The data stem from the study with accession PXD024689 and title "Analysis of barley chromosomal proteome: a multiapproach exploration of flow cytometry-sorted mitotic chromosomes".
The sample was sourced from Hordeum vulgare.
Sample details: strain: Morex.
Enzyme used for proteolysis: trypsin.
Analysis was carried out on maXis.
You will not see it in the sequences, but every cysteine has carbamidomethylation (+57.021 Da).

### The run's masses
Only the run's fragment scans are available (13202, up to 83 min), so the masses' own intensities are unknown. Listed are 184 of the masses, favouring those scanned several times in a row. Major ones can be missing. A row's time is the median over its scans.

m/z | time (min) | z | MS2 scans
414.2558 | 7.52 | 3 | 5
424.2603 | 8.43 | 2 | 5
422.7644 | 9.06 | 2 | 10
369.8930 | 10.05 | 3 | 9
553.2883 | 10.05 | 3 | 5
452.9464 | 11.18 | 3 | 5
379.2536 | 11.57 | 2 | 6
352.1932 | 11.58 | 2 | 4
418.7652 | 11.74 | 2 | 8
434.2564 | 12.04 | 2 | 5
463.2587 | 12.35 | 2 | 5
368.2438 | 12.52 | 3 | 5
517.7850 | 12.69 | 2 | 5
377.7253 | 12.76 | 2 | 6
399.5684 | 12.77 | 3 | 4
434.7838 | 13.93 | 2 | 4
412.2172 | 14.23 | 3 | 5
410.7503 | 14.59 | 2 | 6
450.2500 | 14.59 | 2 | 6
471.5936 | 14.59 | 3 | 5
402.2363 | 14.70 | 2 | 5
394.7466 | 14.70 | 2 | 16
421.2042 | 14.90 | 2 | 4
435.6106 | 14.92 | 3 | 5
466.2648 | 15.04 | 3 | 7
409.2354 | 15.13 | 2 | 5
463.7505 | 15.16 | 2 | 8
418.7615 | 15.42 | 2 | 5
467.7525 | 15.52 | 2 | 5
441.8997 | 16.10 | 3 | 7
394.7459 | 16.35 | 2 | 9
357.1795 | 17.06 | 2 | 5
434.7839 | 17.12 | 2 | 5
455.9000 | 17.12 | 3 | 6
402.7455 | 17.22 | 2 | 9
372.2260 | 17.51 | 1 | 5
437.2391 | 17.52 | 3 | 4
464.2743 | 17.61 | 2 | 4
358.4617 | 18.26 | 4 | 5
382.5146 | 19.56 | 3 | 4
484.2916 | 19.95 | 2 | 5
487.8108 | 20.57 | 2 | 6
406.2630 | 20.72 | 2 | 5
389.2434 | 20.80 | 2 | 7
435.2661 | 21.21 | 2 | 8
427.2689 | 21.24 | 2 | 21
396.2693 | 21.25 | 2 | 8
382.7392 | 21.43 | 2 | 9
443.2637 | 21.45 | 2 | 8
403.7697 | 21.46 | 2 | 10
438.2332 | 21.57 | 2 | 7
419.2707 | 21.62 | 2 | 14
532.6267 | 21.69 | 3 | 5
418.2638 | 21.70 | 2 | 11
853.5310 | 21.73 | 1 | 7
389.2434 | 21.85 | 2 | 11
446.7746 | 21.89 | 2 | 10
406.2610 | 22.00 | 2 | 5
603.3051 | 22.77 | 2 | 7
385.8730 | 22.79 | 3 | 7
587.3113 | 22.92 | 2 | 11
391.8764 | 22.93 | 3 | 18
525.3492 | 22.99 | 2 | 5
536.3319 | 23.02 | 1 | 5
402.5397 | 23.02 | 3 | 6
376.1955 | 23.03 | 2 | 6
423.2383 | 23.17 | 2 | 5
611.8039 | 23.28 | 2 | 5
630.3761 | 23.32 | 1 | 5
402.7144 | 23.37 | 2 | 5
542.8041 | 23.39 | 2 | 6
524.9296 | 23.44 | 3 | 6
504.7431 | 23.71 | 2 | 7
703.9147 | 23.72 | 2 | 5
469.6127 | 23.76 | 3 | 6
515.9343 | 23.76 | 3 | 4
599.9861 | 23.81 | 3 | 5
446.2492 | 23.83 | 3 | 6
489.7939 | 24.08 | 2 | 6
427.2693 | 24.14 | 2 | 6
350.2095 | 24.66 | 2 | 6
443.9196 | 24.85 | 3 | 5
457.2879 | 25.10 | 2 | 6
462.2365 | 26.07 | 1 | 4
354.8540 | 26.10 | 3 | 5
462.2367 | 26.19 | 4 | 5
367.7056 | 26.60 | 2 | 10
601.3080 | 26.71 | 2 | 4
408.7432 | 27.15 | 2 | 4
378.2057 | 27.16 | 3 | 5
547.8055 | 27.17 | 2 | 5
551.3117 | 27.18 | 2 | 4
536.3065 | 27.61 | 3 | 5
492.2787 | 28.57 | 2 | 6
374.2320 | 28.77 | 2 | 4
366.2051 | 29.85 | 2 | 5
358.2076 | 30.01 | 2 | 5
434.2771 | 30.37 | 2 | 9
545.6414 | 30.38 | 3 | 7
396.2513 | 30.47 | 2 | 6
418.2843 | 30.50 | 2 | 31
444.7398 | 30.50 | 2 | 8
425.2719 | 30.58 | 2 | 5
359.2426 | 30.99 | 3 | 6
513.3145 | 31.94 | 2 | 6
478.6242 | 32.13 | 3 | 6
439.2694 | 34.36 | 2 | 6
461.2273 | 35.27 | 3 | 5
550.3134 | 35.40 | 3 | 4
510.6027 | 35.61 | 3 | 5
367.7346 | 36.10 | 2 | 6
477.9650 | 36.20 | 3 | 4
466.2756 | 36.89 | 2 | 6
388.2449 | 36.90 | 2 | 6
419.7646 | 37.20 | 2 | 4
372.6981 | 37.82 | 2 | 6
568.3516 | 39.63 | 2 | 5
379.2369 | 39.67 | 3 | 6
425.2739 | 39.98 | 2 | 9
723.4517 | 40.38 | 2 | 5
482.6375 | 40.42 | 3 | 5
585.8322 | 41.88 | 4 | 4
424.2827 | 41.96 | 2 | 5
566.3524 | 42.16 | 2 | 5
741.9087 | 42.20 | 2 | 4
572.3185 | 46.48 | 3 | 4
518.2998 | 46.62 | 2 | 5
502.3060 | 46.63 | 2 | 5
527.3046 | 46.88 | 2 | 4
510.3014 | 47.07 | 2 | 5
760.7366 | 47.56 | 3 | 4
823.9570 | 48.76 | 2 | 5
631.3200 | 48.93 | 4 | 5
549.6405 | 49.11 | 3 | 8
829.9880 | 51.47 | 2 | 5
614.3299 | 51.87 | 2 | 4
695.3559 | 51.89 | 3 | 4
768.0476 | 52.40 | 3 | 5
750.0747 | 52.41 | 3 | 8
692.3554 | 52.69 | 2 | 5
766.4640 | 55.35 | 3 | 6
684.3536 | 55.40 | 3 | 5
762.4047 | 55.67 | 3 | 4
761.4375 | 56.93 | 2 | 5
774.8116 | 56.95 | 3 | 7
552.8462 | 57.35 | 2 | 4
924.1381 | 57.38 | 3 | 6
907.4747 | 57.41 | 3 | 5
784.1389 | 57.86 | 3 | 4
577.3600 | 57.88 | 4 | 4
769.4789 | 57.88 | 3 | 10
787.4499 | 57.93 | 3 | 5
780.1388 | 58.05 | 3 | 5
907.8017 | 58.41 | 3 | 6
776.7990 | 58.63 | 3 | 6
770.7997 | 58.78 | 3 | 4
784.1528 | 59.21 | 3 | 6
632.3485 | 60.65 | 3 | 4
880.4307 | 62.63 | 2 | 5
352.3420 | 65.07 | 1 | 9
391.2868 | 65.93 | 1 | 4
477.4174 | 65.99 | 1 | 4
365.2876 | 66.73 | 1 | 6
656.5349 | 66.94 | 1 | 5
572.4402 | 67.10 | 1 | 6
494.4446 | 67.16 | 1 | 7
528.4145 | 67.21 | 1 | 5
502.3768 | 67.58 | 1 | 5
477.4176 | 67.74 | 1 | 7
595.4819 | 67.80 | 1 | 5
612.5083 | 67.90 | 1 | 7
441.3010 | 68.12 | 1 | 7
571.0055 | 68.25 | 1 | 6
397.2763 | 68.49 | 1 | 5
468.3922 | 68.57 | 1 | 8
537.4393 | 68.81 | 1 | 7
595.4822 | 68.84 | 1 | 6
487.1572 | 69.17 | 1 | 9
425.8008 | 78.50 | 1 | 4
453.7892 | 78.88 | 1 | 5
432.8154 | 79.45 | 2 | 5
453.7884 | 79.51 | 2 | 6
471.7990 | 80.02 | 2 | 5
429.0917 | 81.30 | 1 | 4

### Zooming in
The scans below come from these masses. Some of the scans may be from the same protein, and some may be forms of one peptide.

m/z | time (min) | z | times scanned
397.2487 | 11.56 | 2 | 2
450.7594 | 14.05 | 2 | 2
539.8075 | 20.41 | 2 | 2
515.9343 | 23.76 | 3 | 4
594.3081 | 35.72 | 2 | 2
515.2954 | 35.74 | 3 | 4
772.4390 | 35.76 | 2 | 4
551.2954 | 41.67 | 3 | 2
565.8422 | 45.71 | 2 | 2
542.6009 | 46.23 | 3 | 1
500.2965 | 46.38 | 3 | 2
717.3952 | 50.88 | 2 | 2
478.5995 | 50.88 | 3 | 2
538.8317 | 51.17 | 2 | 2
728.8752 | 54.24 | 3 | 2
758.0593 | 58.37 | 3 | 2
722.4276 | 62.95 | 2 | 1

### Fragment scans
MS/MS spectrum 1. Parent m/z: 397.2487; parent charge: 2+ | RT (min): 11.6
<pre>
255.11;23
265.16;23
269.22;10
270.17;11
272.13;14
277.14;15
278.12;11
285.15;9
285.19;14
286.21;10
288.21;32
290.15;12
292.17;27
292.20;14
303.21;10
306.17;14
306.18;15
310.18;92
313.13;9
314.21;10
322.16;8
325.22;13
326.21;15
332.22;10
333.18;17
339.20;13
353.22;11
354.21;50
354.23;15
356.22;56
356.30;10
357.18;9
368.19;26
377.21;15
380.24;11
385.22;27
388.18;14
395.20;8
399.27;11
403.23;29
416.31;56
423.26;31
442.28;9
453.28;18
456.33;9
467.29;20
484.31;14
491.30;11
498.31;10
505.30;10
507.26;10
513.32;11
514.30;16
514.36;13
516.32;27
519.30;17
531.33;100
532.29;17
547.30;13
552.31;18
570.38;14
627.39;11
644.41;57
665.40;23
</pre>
Fragment assignments: none
Assignment: none found

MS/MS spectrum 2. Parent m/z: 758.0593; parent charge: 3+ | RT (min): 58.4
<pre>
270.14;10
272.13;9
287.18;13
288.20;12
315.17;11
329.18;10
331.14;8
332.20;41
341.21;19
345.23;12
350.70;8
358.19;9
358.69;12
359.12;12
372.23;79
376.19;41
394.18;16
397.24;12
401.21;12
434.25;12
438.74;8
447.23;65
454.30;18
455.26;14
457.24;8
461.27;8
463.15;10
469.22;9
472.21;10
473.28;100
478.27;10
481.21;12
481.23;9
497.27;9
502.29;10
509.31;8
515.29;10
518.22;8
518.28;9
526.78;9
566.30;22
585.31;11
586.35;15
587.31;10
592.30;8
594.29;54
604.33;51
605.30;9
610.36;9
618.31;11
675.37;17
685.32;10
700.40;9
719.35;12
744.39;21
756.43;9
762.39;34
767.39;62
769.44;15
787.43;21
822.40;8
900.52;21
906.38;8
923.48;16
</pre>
Fragment assignments: 473.28: y4, 447.23: b4, 767.39: y6, 594.29: b5, 604.33: y5, 332.20: b3, 566.30: a5, 744.39: b14-H2O++, 923.48: y8, 394.18: internal-VYM, 359.12: internal-DQD, 345.23: y3, 472.21: internal-LDQD, 587.31: y5-NH3, 822.40: b7, 331.14: internal-MQA
Assignment: AFLDFLDQDVGKGVYMQAVR
Match confidence: 90%

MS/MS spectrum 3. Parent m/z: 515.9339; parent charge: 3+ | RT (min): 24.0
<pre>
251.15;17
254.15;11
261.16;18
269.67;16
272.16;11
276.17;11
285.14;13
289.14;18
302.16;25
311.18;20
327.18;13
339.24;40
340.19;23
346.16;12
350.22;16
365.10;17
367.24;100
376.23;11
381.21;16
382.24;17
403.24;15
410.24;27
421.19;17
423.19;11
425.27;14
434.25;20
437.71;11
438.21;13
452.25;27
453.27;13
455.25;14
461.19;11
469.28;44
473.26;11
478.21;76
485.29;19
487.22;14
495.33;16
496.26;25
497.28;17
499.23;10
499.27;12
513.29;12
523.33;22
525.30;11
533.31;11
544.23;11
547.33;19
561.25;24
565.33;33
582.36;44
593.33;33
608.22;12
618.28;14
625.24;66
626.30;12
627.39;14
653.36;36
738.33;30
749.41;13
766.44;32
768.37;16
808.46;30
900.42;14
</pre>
Fragment assignments: none
Assignment: unknown

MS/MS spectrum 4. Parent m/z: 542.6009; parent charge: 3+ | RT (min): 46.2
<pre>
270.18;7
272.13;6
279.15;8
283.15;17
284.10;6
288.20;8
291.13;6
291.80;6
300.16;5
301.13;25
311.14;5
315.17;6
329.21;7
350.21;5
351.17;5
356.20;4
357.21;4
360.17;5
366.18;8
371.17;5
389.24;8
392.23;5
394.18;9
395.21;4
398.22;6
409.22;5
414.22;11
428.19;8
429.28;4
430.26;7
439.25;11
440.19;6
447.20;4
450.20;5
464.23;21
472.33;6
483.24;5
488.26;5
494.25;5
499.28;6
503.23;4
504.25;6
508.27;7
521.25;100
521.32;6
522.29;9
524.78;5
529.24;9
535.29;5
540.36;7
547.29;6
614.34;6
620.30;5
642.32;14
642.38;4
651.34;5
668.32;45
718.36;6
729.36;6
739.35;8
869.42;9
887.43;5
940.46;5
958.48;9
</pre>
Fragment assignments: 521.25: y5, 668.32: y6, 301.13: b2, 464.23: y4, 642.32: b5, 414.22: b3, 529.24: b4, 958.48: b9, 869.42: b8-H2O, 739.35: y7, 729.36: b6, 614.34: a5, 887.43: b8, 940.46: b9-H2O, 360.17: y3-NH3, 447.20: y4-NH3
Assignment: YHLDLSGTAFGSMAR
Match confidence: 99%

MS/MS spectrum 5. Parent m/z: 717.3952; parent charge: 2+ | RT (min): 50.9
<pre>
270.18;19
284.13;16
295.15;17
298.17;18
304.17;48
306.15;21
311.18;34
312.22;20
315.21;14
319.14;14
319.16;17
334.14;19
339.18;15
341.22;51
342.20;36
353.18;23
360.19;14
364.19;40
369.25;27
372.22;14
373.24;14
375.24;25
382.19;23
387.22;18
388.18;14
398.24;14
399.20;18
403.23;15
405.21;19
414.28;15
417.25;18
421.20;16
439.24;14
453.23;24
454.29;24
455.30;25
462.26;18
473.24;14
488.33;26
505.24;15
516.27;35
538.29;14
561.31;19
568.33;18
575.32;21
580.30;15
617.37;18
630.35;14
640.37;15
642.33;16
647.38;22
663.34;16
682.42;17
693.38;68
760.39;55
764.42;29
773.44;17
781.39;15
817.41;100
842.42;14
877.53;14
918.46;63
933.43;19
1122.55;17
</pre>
Fragment assignments: 817.41: y7, 918.46: y8, 760.39: y6, 304.17: internal-VGF, 516.27: y4, 369.25: b4, 306.15: internal-GFT, 312.22: b3, 617.37: b6, 295.15: y2-NH3, 1122.55: y10, 663.34: y5
Assignment: VLVGFTGPFGFHR
Match confidence: 99%

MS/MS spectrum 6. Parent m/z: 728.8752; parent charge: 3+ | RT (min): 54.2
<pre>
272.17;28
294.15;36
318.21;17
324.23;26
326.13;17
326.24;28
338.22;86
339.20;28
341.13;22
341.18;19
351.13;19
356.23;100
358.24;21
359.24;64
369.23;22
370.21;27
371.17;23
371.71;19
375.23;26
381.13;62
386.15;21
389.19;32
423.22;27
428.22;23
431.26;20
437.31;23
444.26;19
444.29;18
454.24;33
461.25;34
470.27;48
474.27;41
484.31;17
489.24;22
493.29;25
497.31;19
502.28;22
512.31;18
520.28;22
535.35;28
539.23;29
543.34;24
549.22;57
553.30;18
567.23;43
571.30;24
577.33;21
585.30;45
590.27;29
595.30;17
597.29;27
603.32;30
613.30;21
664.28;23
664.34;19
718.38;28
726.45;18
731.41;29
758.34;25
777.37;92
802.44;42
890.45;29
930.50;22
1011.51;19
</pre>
Fragment assignments: none
Assignment: not identified

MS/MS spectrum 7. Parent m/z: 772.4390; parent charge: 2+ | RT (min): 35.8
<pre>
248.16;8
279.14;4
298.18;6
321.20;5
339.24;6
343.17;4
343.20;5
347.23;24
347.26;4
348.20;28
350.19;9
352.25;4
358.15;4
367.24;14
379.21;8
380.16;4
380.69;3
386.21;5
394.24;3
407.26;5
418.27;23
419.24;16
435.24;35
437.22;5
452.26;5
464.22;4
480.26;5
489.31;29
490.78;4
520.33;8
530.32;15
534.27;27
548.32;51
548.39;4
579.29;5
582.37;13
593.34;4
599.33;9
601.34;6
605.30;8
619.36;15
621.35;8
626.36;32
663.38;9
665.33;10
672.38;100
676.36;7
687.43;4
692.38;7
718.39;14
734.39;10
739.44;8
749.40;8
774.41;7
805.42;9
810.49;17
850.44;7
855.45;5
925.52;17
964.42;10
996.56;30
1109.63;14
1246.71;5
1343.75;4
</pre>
Fragment assignments: 672.38: y13++, 548.32: b5, 435.24: b4, 626.36: y6, 996.56: y10, 489.31: y5, 348.20: internal-PHL, 534.27: internal-PHLAD, 347.23: y3, 418.27: y4, 810.49: y8, 925.52: y9, 419.24: internal-PHLA, 619.36: b6, 530.32: b5-H2O, 1109.63: y11, 734.39: b7, 599.33: b12++, 663.38: y13-H2O++, 805.42: b8, 379.21: internal-HAAV, 739.44: y7, 248.16: y2, 520.33: a5, 601.34: b6-H2O, 298.18: b3, 1246.71: y12, 437.22: internal-HLAD, 1343.75: y13
Assignment: TVPHLADAIHAAVTK
Match confidence: 99%

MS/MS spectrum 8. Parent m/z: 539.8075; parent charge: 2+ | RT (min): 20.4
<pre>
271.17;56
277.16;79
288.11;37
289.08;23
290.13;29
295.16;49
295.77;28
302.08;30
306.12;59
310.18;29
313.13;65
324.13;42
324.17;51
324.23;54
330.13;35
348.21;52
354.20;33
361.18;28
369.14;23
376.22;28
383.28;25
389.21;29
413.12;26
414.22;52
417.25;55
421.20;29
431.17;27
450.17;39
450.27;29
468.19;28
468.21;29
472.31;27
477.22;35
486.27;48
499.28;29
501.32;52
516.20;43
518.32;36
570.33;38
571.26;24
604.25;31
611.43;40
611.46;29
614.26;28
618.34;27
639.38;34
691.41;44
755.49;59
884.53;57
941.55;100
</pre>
Fragment assignments: 941.55: y9, 755.49: y7, 306.12: b3-H2O, 884.53: y8, 324.23: internal-PLL, 324.13: b3, 611.43: y5, 450.17: b5-H2O, 468.19: b5, 383.28: y3-H2O
Assignment: HGEGSPLLLR
Match confidence: 90%

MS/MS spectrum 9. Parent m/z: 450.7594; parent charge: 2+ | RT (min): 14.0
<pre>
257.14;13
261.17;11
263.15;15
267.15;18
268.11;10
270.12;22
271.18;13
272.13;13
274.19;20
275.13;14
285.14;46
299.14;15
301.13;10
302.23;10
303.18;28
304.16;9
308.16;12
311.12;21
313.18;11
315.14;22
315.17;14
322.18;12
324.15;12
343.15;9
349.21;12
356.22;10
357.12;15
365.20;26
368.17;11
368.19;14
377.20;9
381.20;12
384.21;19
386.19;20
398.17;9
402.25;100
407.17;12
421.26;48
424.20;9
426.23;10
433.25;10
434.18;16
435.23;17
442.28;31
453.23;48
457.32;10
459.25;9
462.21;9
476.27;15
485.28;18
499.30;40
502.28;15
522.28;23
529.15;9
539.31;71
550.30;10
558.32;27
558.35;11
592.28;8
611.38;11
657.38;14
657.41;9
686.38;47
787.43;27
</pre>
Fragment assignments: 402.25: y3, 539.31: y4, 686.38: y5, 303.18: y2, 787.43: y6, 365.20: internal-HVQ, 522.28: y4-NH3, 386.19: internal-TFH, 368.17: internal-TFH-H2O
Assignment: ITFHVQR
Match confidence: 90%

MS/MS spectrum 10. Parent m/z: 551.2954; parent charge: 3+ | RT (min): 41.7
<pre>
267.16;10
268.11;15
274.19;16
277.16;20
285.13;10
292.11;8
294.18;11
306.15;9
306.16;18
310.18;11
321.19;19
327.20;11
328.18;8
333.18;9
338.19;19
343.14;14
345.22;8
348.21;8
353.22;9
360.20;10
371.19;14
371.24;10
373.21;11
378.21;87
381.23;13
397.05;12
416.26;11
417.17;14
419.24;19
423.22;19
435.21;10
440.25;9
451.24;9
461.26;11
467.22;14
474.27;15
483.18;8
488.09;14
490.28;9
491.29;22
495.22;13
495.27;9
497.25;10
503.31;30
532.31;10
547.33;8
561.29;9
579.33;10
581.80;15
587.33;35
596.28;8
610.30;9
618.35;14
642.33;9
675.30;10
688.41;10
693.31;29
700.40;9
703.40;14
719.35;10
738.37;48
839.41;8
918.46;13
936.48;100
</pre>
Fragment assignments: 936.48: y8, 378.21: b3, 738.37: y6, 693.31: internal-PTWGNH, 491.29: b4, 918.46: y8-H2O, 381.23: y3, 360.20: b3-H2O, 495.27: y4, 610.30: internal-PQPTW, 839.41: y7
Assignment: TIYIPQPTWGNHPK
Match confidence: 99%

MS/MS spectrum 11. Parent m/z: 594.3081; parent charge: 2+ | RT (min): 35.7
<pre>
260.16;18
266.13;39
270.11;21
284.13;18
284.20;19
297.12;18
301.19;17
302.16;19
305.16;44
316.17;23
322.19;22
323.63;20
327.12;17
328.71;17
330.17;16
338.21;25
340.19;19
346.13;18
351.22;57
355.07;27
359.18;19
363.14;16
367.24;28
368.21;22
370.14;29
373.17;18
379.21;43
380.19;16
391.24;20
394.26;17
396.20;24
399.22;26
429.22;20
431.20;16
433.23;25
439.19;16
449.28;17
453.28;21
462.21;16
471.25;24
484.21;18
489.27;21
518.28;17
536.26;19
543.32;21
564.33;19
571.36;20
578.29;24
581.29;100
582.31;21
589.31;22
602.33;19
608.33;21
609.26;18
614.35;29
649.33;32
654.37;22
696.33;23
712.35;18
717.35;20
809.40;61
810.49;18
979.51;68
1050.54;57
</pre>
Fragment assignments: 581.29: y4, 979.51: y8, 809.40: y6, 1050.54: y9, 351.22: a4, 305.16: y2-NH3, 379.21: b4, 266.13: b3, 396.20: y6-H2O++, 322.19: y2, 589.31: b6-H2O, 284.20: internal-GII
Assignment: HAGIIDMQFR
Match confidence: 99%

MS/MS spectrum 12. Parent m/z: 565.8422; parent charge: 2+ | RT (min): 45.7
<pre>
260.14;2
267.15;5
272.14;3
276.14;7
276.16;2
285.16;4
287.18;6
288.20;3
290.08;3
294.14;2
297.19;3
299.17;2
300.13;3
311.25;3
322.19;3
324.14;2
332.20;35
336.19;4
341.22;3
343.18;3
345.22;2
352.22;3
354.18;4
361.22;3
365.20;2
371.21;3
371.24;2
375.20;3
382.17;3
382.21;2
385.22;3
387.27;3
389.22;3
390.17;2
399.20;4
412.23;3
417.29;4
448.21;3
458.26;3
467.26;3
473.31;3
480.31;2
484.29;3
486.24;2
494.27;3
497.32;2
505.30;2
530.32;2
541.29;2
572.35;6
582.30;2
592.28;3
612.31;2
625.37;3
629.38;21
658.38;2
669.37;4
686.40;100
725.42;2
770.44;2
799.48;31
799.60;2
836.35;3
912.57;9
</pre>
Fragment assignments: 686.40: y7, 332.20: b3, 799.48: y8, 629.38: y6, 912.57: y9, 572.35: y5, 669.37: y7-NH3, 285.16: internal-GQV, 288.20: y2, 300.13: internal-GGGQ, 484.29: b5-H2O, 341.22: internal-QVL, 387.27: y3, 497.32: y4-H2O, 530.32: y10++
Assignment: AFLIGGGQVLR
Match confidence: 99%

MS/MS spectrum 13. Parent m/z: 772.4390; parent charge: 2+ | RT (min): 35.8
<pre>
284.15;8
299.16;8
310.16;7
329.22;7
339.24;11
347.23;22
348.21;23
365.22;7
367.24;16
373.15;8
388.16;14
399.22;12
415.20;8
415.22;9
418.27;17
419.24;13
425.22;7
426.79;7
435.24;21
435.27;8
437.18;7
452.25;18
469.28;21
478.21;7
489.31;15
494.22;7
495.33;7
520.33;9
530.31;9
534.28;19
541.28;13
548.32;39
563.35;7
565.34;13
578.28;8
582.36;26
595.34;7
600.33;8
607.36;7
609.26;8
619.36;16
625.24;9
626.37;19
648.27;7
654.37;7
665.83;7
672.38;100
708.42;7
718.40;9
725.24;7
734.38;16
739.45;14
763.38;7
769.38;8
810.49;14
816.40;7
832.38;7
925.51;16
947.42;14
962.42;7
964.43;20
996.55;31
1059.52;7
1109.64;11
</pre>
Same precursor as scan 7 and at about the same time. Recurring here: that scan's y5, y6, y7, y8, y9, y10, y11 and y13++.
Fragment assignments: 672.38: y13++, 548.32: b5, 996.55: y10, 348.21: internal-PHL, 347.23: y3, 435.24: b4, 626.37: y6, 418.27: y4, 619.36: b6, 734.38: b7, 925.51: y9, 489.31: y5, 739.45: y7, 810.49: y8, 419.24: internal-PHLA, 1109.64: y11, 530.31: b5-H2O, 329.22: y3-H2O
Assignment: TVPHLADAIHAAVTK
Match confidence: 99%

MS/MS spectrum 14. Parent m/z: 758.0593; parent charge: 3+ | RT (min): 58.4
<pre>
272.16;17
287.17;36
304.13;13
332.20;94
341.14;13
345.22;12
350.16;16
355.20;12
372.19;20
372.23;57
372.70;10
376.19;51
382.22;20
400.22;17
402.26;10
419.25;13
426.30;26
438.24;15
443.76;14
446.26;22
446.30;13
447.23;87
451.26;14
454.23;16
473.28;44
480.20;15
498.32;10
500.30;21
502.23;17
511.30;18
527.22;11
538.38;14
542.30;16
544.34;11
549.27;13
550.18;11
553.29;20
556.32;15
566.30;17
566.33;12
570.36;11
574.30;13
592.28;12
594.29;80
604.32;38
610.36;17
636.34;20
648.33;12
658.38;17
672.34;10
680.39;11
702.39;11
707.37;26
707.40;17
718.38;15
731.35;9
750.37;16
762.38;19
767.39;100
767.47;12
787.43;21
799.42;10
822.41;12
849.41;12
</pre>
The same precursor as scan 2 and at about the same time. The peaks in common include scan 2's b3, b4, b5, b7, y3, y4, y5 and y6.
Fragment assignments: 767.39: y6, 332.20: b3, 447.23: b4, 594.29: b5, 376.19: internal-FLD, 473.28: y4, 604.32: y5, 707.37: b6, 400.22: internal-DVGK, 566.30: a5, 750.37: y6-NH3, 345.22: y3, 822.41: b7
Assignment: AFLDFLDQDVGKGVYMQAVR
Match confidence: 90%

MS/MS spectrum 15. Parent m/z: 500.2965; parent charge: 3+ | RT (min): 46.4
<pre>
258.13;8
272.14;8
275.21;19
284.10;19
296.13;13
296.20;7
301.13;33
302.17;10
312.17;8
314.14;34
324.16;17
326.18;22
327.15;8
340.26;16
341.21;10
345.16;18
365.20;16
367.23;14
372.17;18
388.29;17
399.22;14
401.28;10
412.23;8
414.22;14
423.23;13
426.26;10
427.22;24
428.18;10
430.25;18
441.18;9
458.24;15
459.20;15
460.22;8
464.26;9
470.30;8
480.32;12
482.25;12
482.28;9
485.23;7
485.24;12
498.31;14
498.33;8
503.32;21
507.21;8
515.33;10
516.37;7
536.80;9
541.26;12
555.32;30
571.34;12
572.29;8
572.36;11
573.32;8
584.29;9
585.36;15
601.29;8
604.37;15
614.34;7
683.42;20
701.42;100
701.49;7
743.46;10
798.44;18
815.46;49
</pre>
Fragment assignments: 701.42: y6, 815.46: y7, 314.14: internal-PTD, 555.32: internal-PTDLK, 427.22: internal-PTDL, 503.32: y4, 683.42: y6-H2O, 275.21: y2, 372.17: internal-AWN, 345.16: internal-SAW, 388.29: y3, 340.26: b3, 459.20: internal-SAWN, 458.24: internal-LSAW, 604.37: y5, 399.22: y7-H2O++, 480.32: b5-H2O, 428.18: internal-NPTD, 536.80: y9++, 327.15: internal-SAW-H2O, 498.33: b5
Assignment: IILSAWNPTDLKK
Match confidence: 99%

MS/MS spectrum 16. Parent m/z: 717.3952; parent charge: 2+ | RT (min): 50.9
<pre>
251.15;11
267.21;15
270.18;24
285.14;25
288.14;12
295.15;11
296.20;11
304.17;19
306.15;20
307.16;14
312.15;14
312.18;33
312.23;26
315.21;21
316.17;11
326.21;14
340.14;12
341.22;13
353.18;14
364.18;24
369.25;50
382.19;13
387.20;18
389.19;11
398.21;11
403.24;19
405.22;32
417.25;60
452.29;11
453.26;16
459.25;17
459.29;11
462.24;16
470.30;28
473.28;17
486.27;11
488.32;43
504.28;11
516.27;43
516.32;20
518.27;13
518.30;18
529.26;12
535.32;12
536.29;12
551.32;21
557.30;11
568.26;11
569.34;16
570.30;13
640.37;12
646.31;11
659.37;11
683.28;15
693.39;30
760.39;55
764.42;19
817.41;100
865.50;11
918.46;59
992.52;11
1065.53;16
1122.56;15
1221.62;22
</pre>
The same precursor as scan 5 and at about the same time. Shared peaks include that scan's b3, b4, y4, y6, y7, y8 and y10.
Fragment assignments: 817.41: y7, 417.25: internal-LVGF, 918.46: y8, 760.39: y6, 369.25: b4, 488.32: a5, 516.27: y4, 312.18: y2, 405.22: internal-VGFT, 312.23: b3, 1221.62: y11, 306.15: internal-GFT, 516.32: b5, 304.17: internal-VGF, 459.25: y3, 1065.53: y9, 1122.56: y10, 288.14: internal-GFT-H2O, 646.31: y5-NH3, 295.15: y2-NH3
Assignment: VLVGFTGPFGFHR
Match confidence: 99%

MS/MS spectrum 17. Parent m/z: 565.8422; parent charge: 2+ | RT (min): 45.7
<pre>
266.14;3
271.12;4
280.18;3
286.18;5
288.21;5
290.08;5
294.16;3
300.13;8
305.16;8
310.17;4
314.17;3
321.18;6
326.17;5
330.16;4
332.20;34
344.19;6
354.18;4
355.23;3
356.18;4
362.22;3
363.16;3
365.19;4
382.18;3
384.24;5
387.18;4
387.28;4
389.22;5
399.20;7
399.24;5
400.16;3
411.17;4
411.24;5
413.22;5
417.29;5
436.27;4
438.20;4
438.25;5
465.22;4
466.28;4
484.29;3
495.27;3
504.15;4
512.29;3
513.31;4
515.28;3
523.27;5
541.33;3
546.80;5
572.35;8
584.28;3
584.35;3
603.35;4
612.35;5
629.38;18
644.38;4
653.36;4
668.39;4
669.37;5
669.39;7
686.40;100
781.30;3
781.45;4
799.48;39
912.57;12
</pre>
The same precursor as scan 12 and at about the same time. The peaks in common include that scan's b3, y2, y3, y5, y6, y7, y8 and y9.
Fragment assignments: 686.40: y7, 799.48: y8, 332.20: b3, 629.38: y6, 912.57: y9, 300.13: internal-GGGQ, 572.35: y5, 612.35: y6-NH3, 288.21: y2, 669.37: y7-NH3, 387.28: y3
Assignment: AFLIGGGQVLR
Match confidence: 99%

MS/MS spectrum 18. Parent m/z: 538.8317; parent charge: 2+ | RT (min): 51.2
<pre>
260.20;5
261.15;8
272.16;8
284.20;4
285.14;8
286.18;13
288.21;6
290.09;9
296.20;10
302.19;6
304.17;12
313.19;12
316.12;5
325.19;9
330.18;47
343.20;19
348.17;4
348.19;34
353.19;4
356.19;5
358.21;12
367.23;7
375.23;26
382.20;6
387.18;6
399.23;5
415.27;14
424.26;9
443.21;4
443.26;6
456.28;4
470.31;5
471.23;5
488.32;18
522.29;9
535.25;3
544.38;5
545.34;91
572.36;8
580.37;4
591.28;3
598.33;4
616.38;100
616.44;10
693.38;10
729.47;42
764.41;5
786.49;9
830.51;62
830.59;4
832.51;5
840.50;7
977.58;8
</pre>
Fragment assignments: 616.38: y6, 545.34: y5, 830.51: y8, 330.18: b3-H2O, 729.47: y7, 348.19: b3, 375.23: y3, 343.20: internal-TLAG, 488.32: y4, 286.18: internal-TLA, 358.21: y3-NH3, 977.58: y9, 272.16: internal-GLT, 470.31: y4-H2O
Assignment: VFTLAGLTVR
Match confidence: 99%

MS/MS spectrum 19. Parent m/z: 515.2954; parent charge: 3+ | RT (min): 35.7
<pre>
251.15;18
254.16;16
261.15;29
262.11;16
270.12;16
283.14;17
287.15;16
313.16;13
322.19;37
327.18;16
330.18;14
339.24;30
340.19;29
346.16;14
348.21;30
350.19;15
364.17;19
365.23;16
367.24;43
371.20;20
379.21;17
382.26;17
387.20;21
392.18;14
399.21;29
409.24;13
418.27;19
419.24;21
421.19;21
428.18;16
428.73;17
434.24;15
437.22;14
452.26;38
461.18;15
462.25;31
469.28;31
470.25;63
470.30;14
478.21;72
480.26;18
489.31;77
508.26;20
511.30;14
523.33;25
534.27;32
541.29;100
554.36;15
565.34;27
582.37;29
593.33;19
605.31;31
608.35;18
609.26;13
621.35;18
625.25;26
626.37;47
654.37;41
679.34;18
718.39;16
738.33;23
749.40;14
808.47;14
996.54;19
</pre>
The same neutral mass as scan 7, at another charge and at about the same time. Shared peaks include scan 7's y4, y5, y6 and y10.
Fragment assignments: 489.31: y5, 626.37: y6, 418.27: y4, 996.54: y10, 608.35: y6-H2O
Assignment: TVPHLADAIHAAVTK
Match confidence: 90%

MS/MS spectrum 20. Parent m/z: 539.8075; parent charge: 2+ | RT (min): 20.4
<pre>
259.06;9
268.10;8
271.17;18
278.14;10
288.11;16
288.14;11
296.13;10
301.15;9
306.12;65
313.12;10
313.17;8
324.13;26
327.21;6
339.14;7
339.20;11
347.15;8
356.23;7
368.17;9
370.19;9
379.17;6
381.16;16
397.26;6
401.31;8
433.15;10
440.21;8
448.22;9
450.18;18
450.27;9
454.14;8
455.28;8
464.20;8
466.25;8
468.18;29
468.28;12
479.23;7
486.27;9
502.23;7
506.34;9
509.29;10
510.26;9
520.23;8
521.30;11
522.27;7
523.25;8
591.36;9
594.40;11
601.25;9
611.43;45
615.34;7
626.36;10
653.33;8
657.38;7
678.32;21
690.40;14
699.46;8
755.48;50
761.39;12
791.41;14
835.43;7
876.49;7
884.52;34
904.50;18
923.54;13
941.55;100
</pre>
The same precursor as scan 8 and at about the same time. Recurring here: scan 8's b3, b5, y5, y7, y8 and y9.
Fragment assignments: 941.55: y9, 306.12: b3-H2O, 755.48: y7, 611.43: y5, 884.52: y8, 468.18: b5, 324.13: b3, 678.32: b7, 450.18: b5-H2O, 904.50: b9, 381.16: b4, 791.41: b8, 923.54: y9-H2O, 594.40: y5-NH3
Assignment: HGEGSPLLLR
Match confidence: 99%

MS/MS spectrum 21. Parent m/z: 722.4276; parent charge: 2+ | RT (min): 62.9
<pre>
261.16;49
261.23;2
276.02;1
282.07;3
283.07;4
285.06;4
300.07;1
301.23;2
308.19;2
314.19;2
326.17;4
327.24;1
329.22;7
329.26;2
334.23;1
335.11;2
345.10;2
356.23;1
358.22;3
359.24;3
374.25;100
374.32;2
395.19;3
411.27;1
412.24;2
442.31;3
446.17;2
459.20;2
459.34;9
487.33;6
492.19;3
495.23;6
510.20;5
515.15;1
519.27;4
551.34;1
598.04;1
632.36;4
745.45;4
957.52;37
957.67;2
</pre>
Fragment assignments: 374.25: b3, 261.16: b2, 957.52: y8, 459.34: a4, 487.33: b4, 326.17: internal-LPD, 519.27: y4, 632.36: y5, 745.45: y6, 359.24: y3, 356.23: b3-H2O
Assignment: LFLLPDILCLAR
Match confidence: 99%

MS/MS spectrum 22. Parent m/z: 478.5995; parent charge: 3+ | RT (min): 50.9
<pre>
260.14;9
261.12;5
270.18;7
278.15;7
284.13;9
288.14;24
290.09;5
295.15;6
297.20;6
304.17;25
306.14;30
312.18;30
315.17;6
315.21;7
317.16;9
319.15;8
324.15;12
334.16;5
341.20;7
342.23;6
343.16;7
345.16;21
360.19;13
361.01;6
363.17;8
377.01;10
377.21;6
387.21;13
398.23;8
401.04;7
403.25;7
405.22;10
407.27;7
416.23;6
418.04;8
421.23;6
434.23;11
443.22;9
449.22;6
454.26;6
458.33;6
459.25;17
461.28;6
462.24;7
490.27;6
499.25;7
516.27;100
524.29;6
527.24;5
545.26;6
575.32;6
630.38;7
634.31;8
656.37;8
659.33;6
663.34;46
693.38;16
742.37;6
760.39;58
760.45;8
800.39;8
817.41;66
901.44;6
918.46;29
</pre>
Same neutral mass as scan 5, at another charge and at about the same time. The peaks in common include that scan's y4, y5, y6, y7 and y8.
Fragment assignments: 516.27: y4, 817.41: y7, 760.39: y6, 663.34: y5, 312.18: y2, 306.14: internal-GFT, 918.46: y8, 304.17: internal-VGF, 288.14: internal-GFT-H2O, 459.25: y3, 405.22: internal-VGFT, 363.17: internal-GFTG, 800.39: y7-NH3, 901.44: y8-NH3, 295.15: y2-NH3, 449.22: internal-PFGF
Assignment: VLVGFTGPFGFHR
Match confidence: 99%

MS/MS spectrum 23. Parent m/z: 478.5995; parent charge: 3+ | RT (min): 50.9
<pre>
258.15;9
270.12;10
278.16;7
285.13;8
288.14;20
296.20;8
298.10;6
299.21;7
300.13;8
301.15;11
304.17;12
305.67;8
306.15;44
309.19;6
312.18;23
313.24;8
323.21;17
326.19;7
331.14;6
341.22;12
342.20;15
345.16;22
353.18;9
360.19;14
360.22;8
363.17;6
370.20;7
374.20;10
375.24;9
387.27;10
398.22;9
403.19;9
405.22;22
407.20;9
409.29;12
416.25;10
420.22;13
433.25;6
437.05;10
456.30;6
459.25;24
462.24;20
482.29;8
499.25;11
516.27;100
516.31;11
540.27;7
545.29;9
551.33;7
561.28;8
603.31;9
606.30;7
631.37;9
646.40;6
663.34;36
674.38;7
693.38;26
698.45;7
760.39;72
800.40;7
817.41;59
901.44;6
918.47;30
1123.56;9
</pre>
The same precursor as scan 22 and at about the same time. Shared peaks include that scan's y2, y3, y4, y5, y6, y7 and y8.
Fragment assignments: 516.27: y4, 760.39: y6, 817.41: y7, 306.15: internal-GFT, 663.34: y5, 918.47: y8, 459.25: y3, 312.18: y2, 288.14: internal-GFT-H2O, 499.25: y4-NH3, 516.31: b5, 285.13: internal-FH, 800.40: y7-NH3, 674.38: b7, 646.40: a7, 901.44: y8-NH3
Assignment: VLVGFTGPFGFHR
Match confidence: 99%

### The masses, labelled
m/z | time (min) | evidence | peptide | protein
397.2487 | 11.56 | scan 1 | unknown | -
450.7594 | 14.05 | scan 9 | ITFHVQR | Predicted protein (F2DVX9)
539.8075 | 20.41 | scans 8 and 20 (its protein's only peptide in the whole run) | HGEGSPLLLR | USP domain-containing protein (A0A8I7B7L3) (rests on one peptide)
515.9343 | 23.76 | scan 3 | unknown | -
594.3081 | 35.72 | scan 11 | HAGIIDMQFR | Predicted protein (F2DVX9)
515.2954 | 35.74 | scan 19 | TVPHLADAIHAAVTK | Aspartate aminotransferase (A0A8I6Y1B6)
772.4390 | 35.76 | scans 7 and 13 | TVPHLADAIHAAVTK | Aspartate aminotransferase (A0A8I6Y1B6)
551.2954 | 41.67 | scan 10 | TIYIPQPTWGNHPK | Aspartate aminotransferase (A0A8I6Y1B6)
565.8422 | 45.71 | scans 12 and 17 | AFLIGGGQVLR | Bifunctional dihydrofolate reductase-thymidylate synthase (F2DUZ4)
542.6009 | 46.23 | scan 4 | YHLDLSGTAFGSMAR | Predicted protein (F2DVX9)
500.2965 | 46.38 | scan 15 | IILSAWNPTDLKK | Bifunctional dihydrofolate reductase-thymidylate synthase (F2DUZ4)
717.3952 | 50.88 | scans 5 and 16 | VLVGFTGPFGFHR | DNA replication licensing factor MCM3 (F2DXJ7)
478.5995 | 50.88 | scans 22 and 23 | VLVGFTGPFGFHR | DNA replication licensing factor MCM3 (F2DXJ7)
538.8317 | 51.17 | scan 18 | VFTLAGLTVR | Aspartate aminotransferase (A0A8I6Y1B6)
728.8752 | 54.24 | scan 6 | unknown | -
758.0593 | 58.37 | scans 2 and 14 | AFLDFLDQDVGKGVYMQAVR | DNA replication licensing factor MCM3 (F2DXJ7)
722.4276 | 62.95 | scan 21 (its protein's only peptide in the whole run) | LFLLPDILCLAR | Condensin complex subunit 2 (F2DVQ6) (rests on one peptide)

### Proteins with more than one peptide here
- Scans 2, 5, 14, 16, 22 and 23: 2 peptides of DNA replication licensing factor MCM3 (LOC123444757, F2DXJ7). These scans cover residues 14-33 and 94-106 of its 778 residues.
- Scans 4, 9 and 11: 3 peptides of Predicted protein (LOC123411530, F2DVX9). These scans cover residues 127-141, 150-159 and 170-176 of its 271 residues.
- Scans 7, 10, 13, 18 and 19: 3 peptides of Aspartate aminotransferase (LOC123444459, A0A8I6Y1B6). These scans cover residues 180-203 and 443-457 of its 459 residues.
- Scans 12, 15 and 17: 2 peptides of Bifunctional dihydrofolate reductase-thymidylate synthase (LOC123428176, F2DUZ4). These scans cover residues 127-137 and 380-392 of its 516 residues.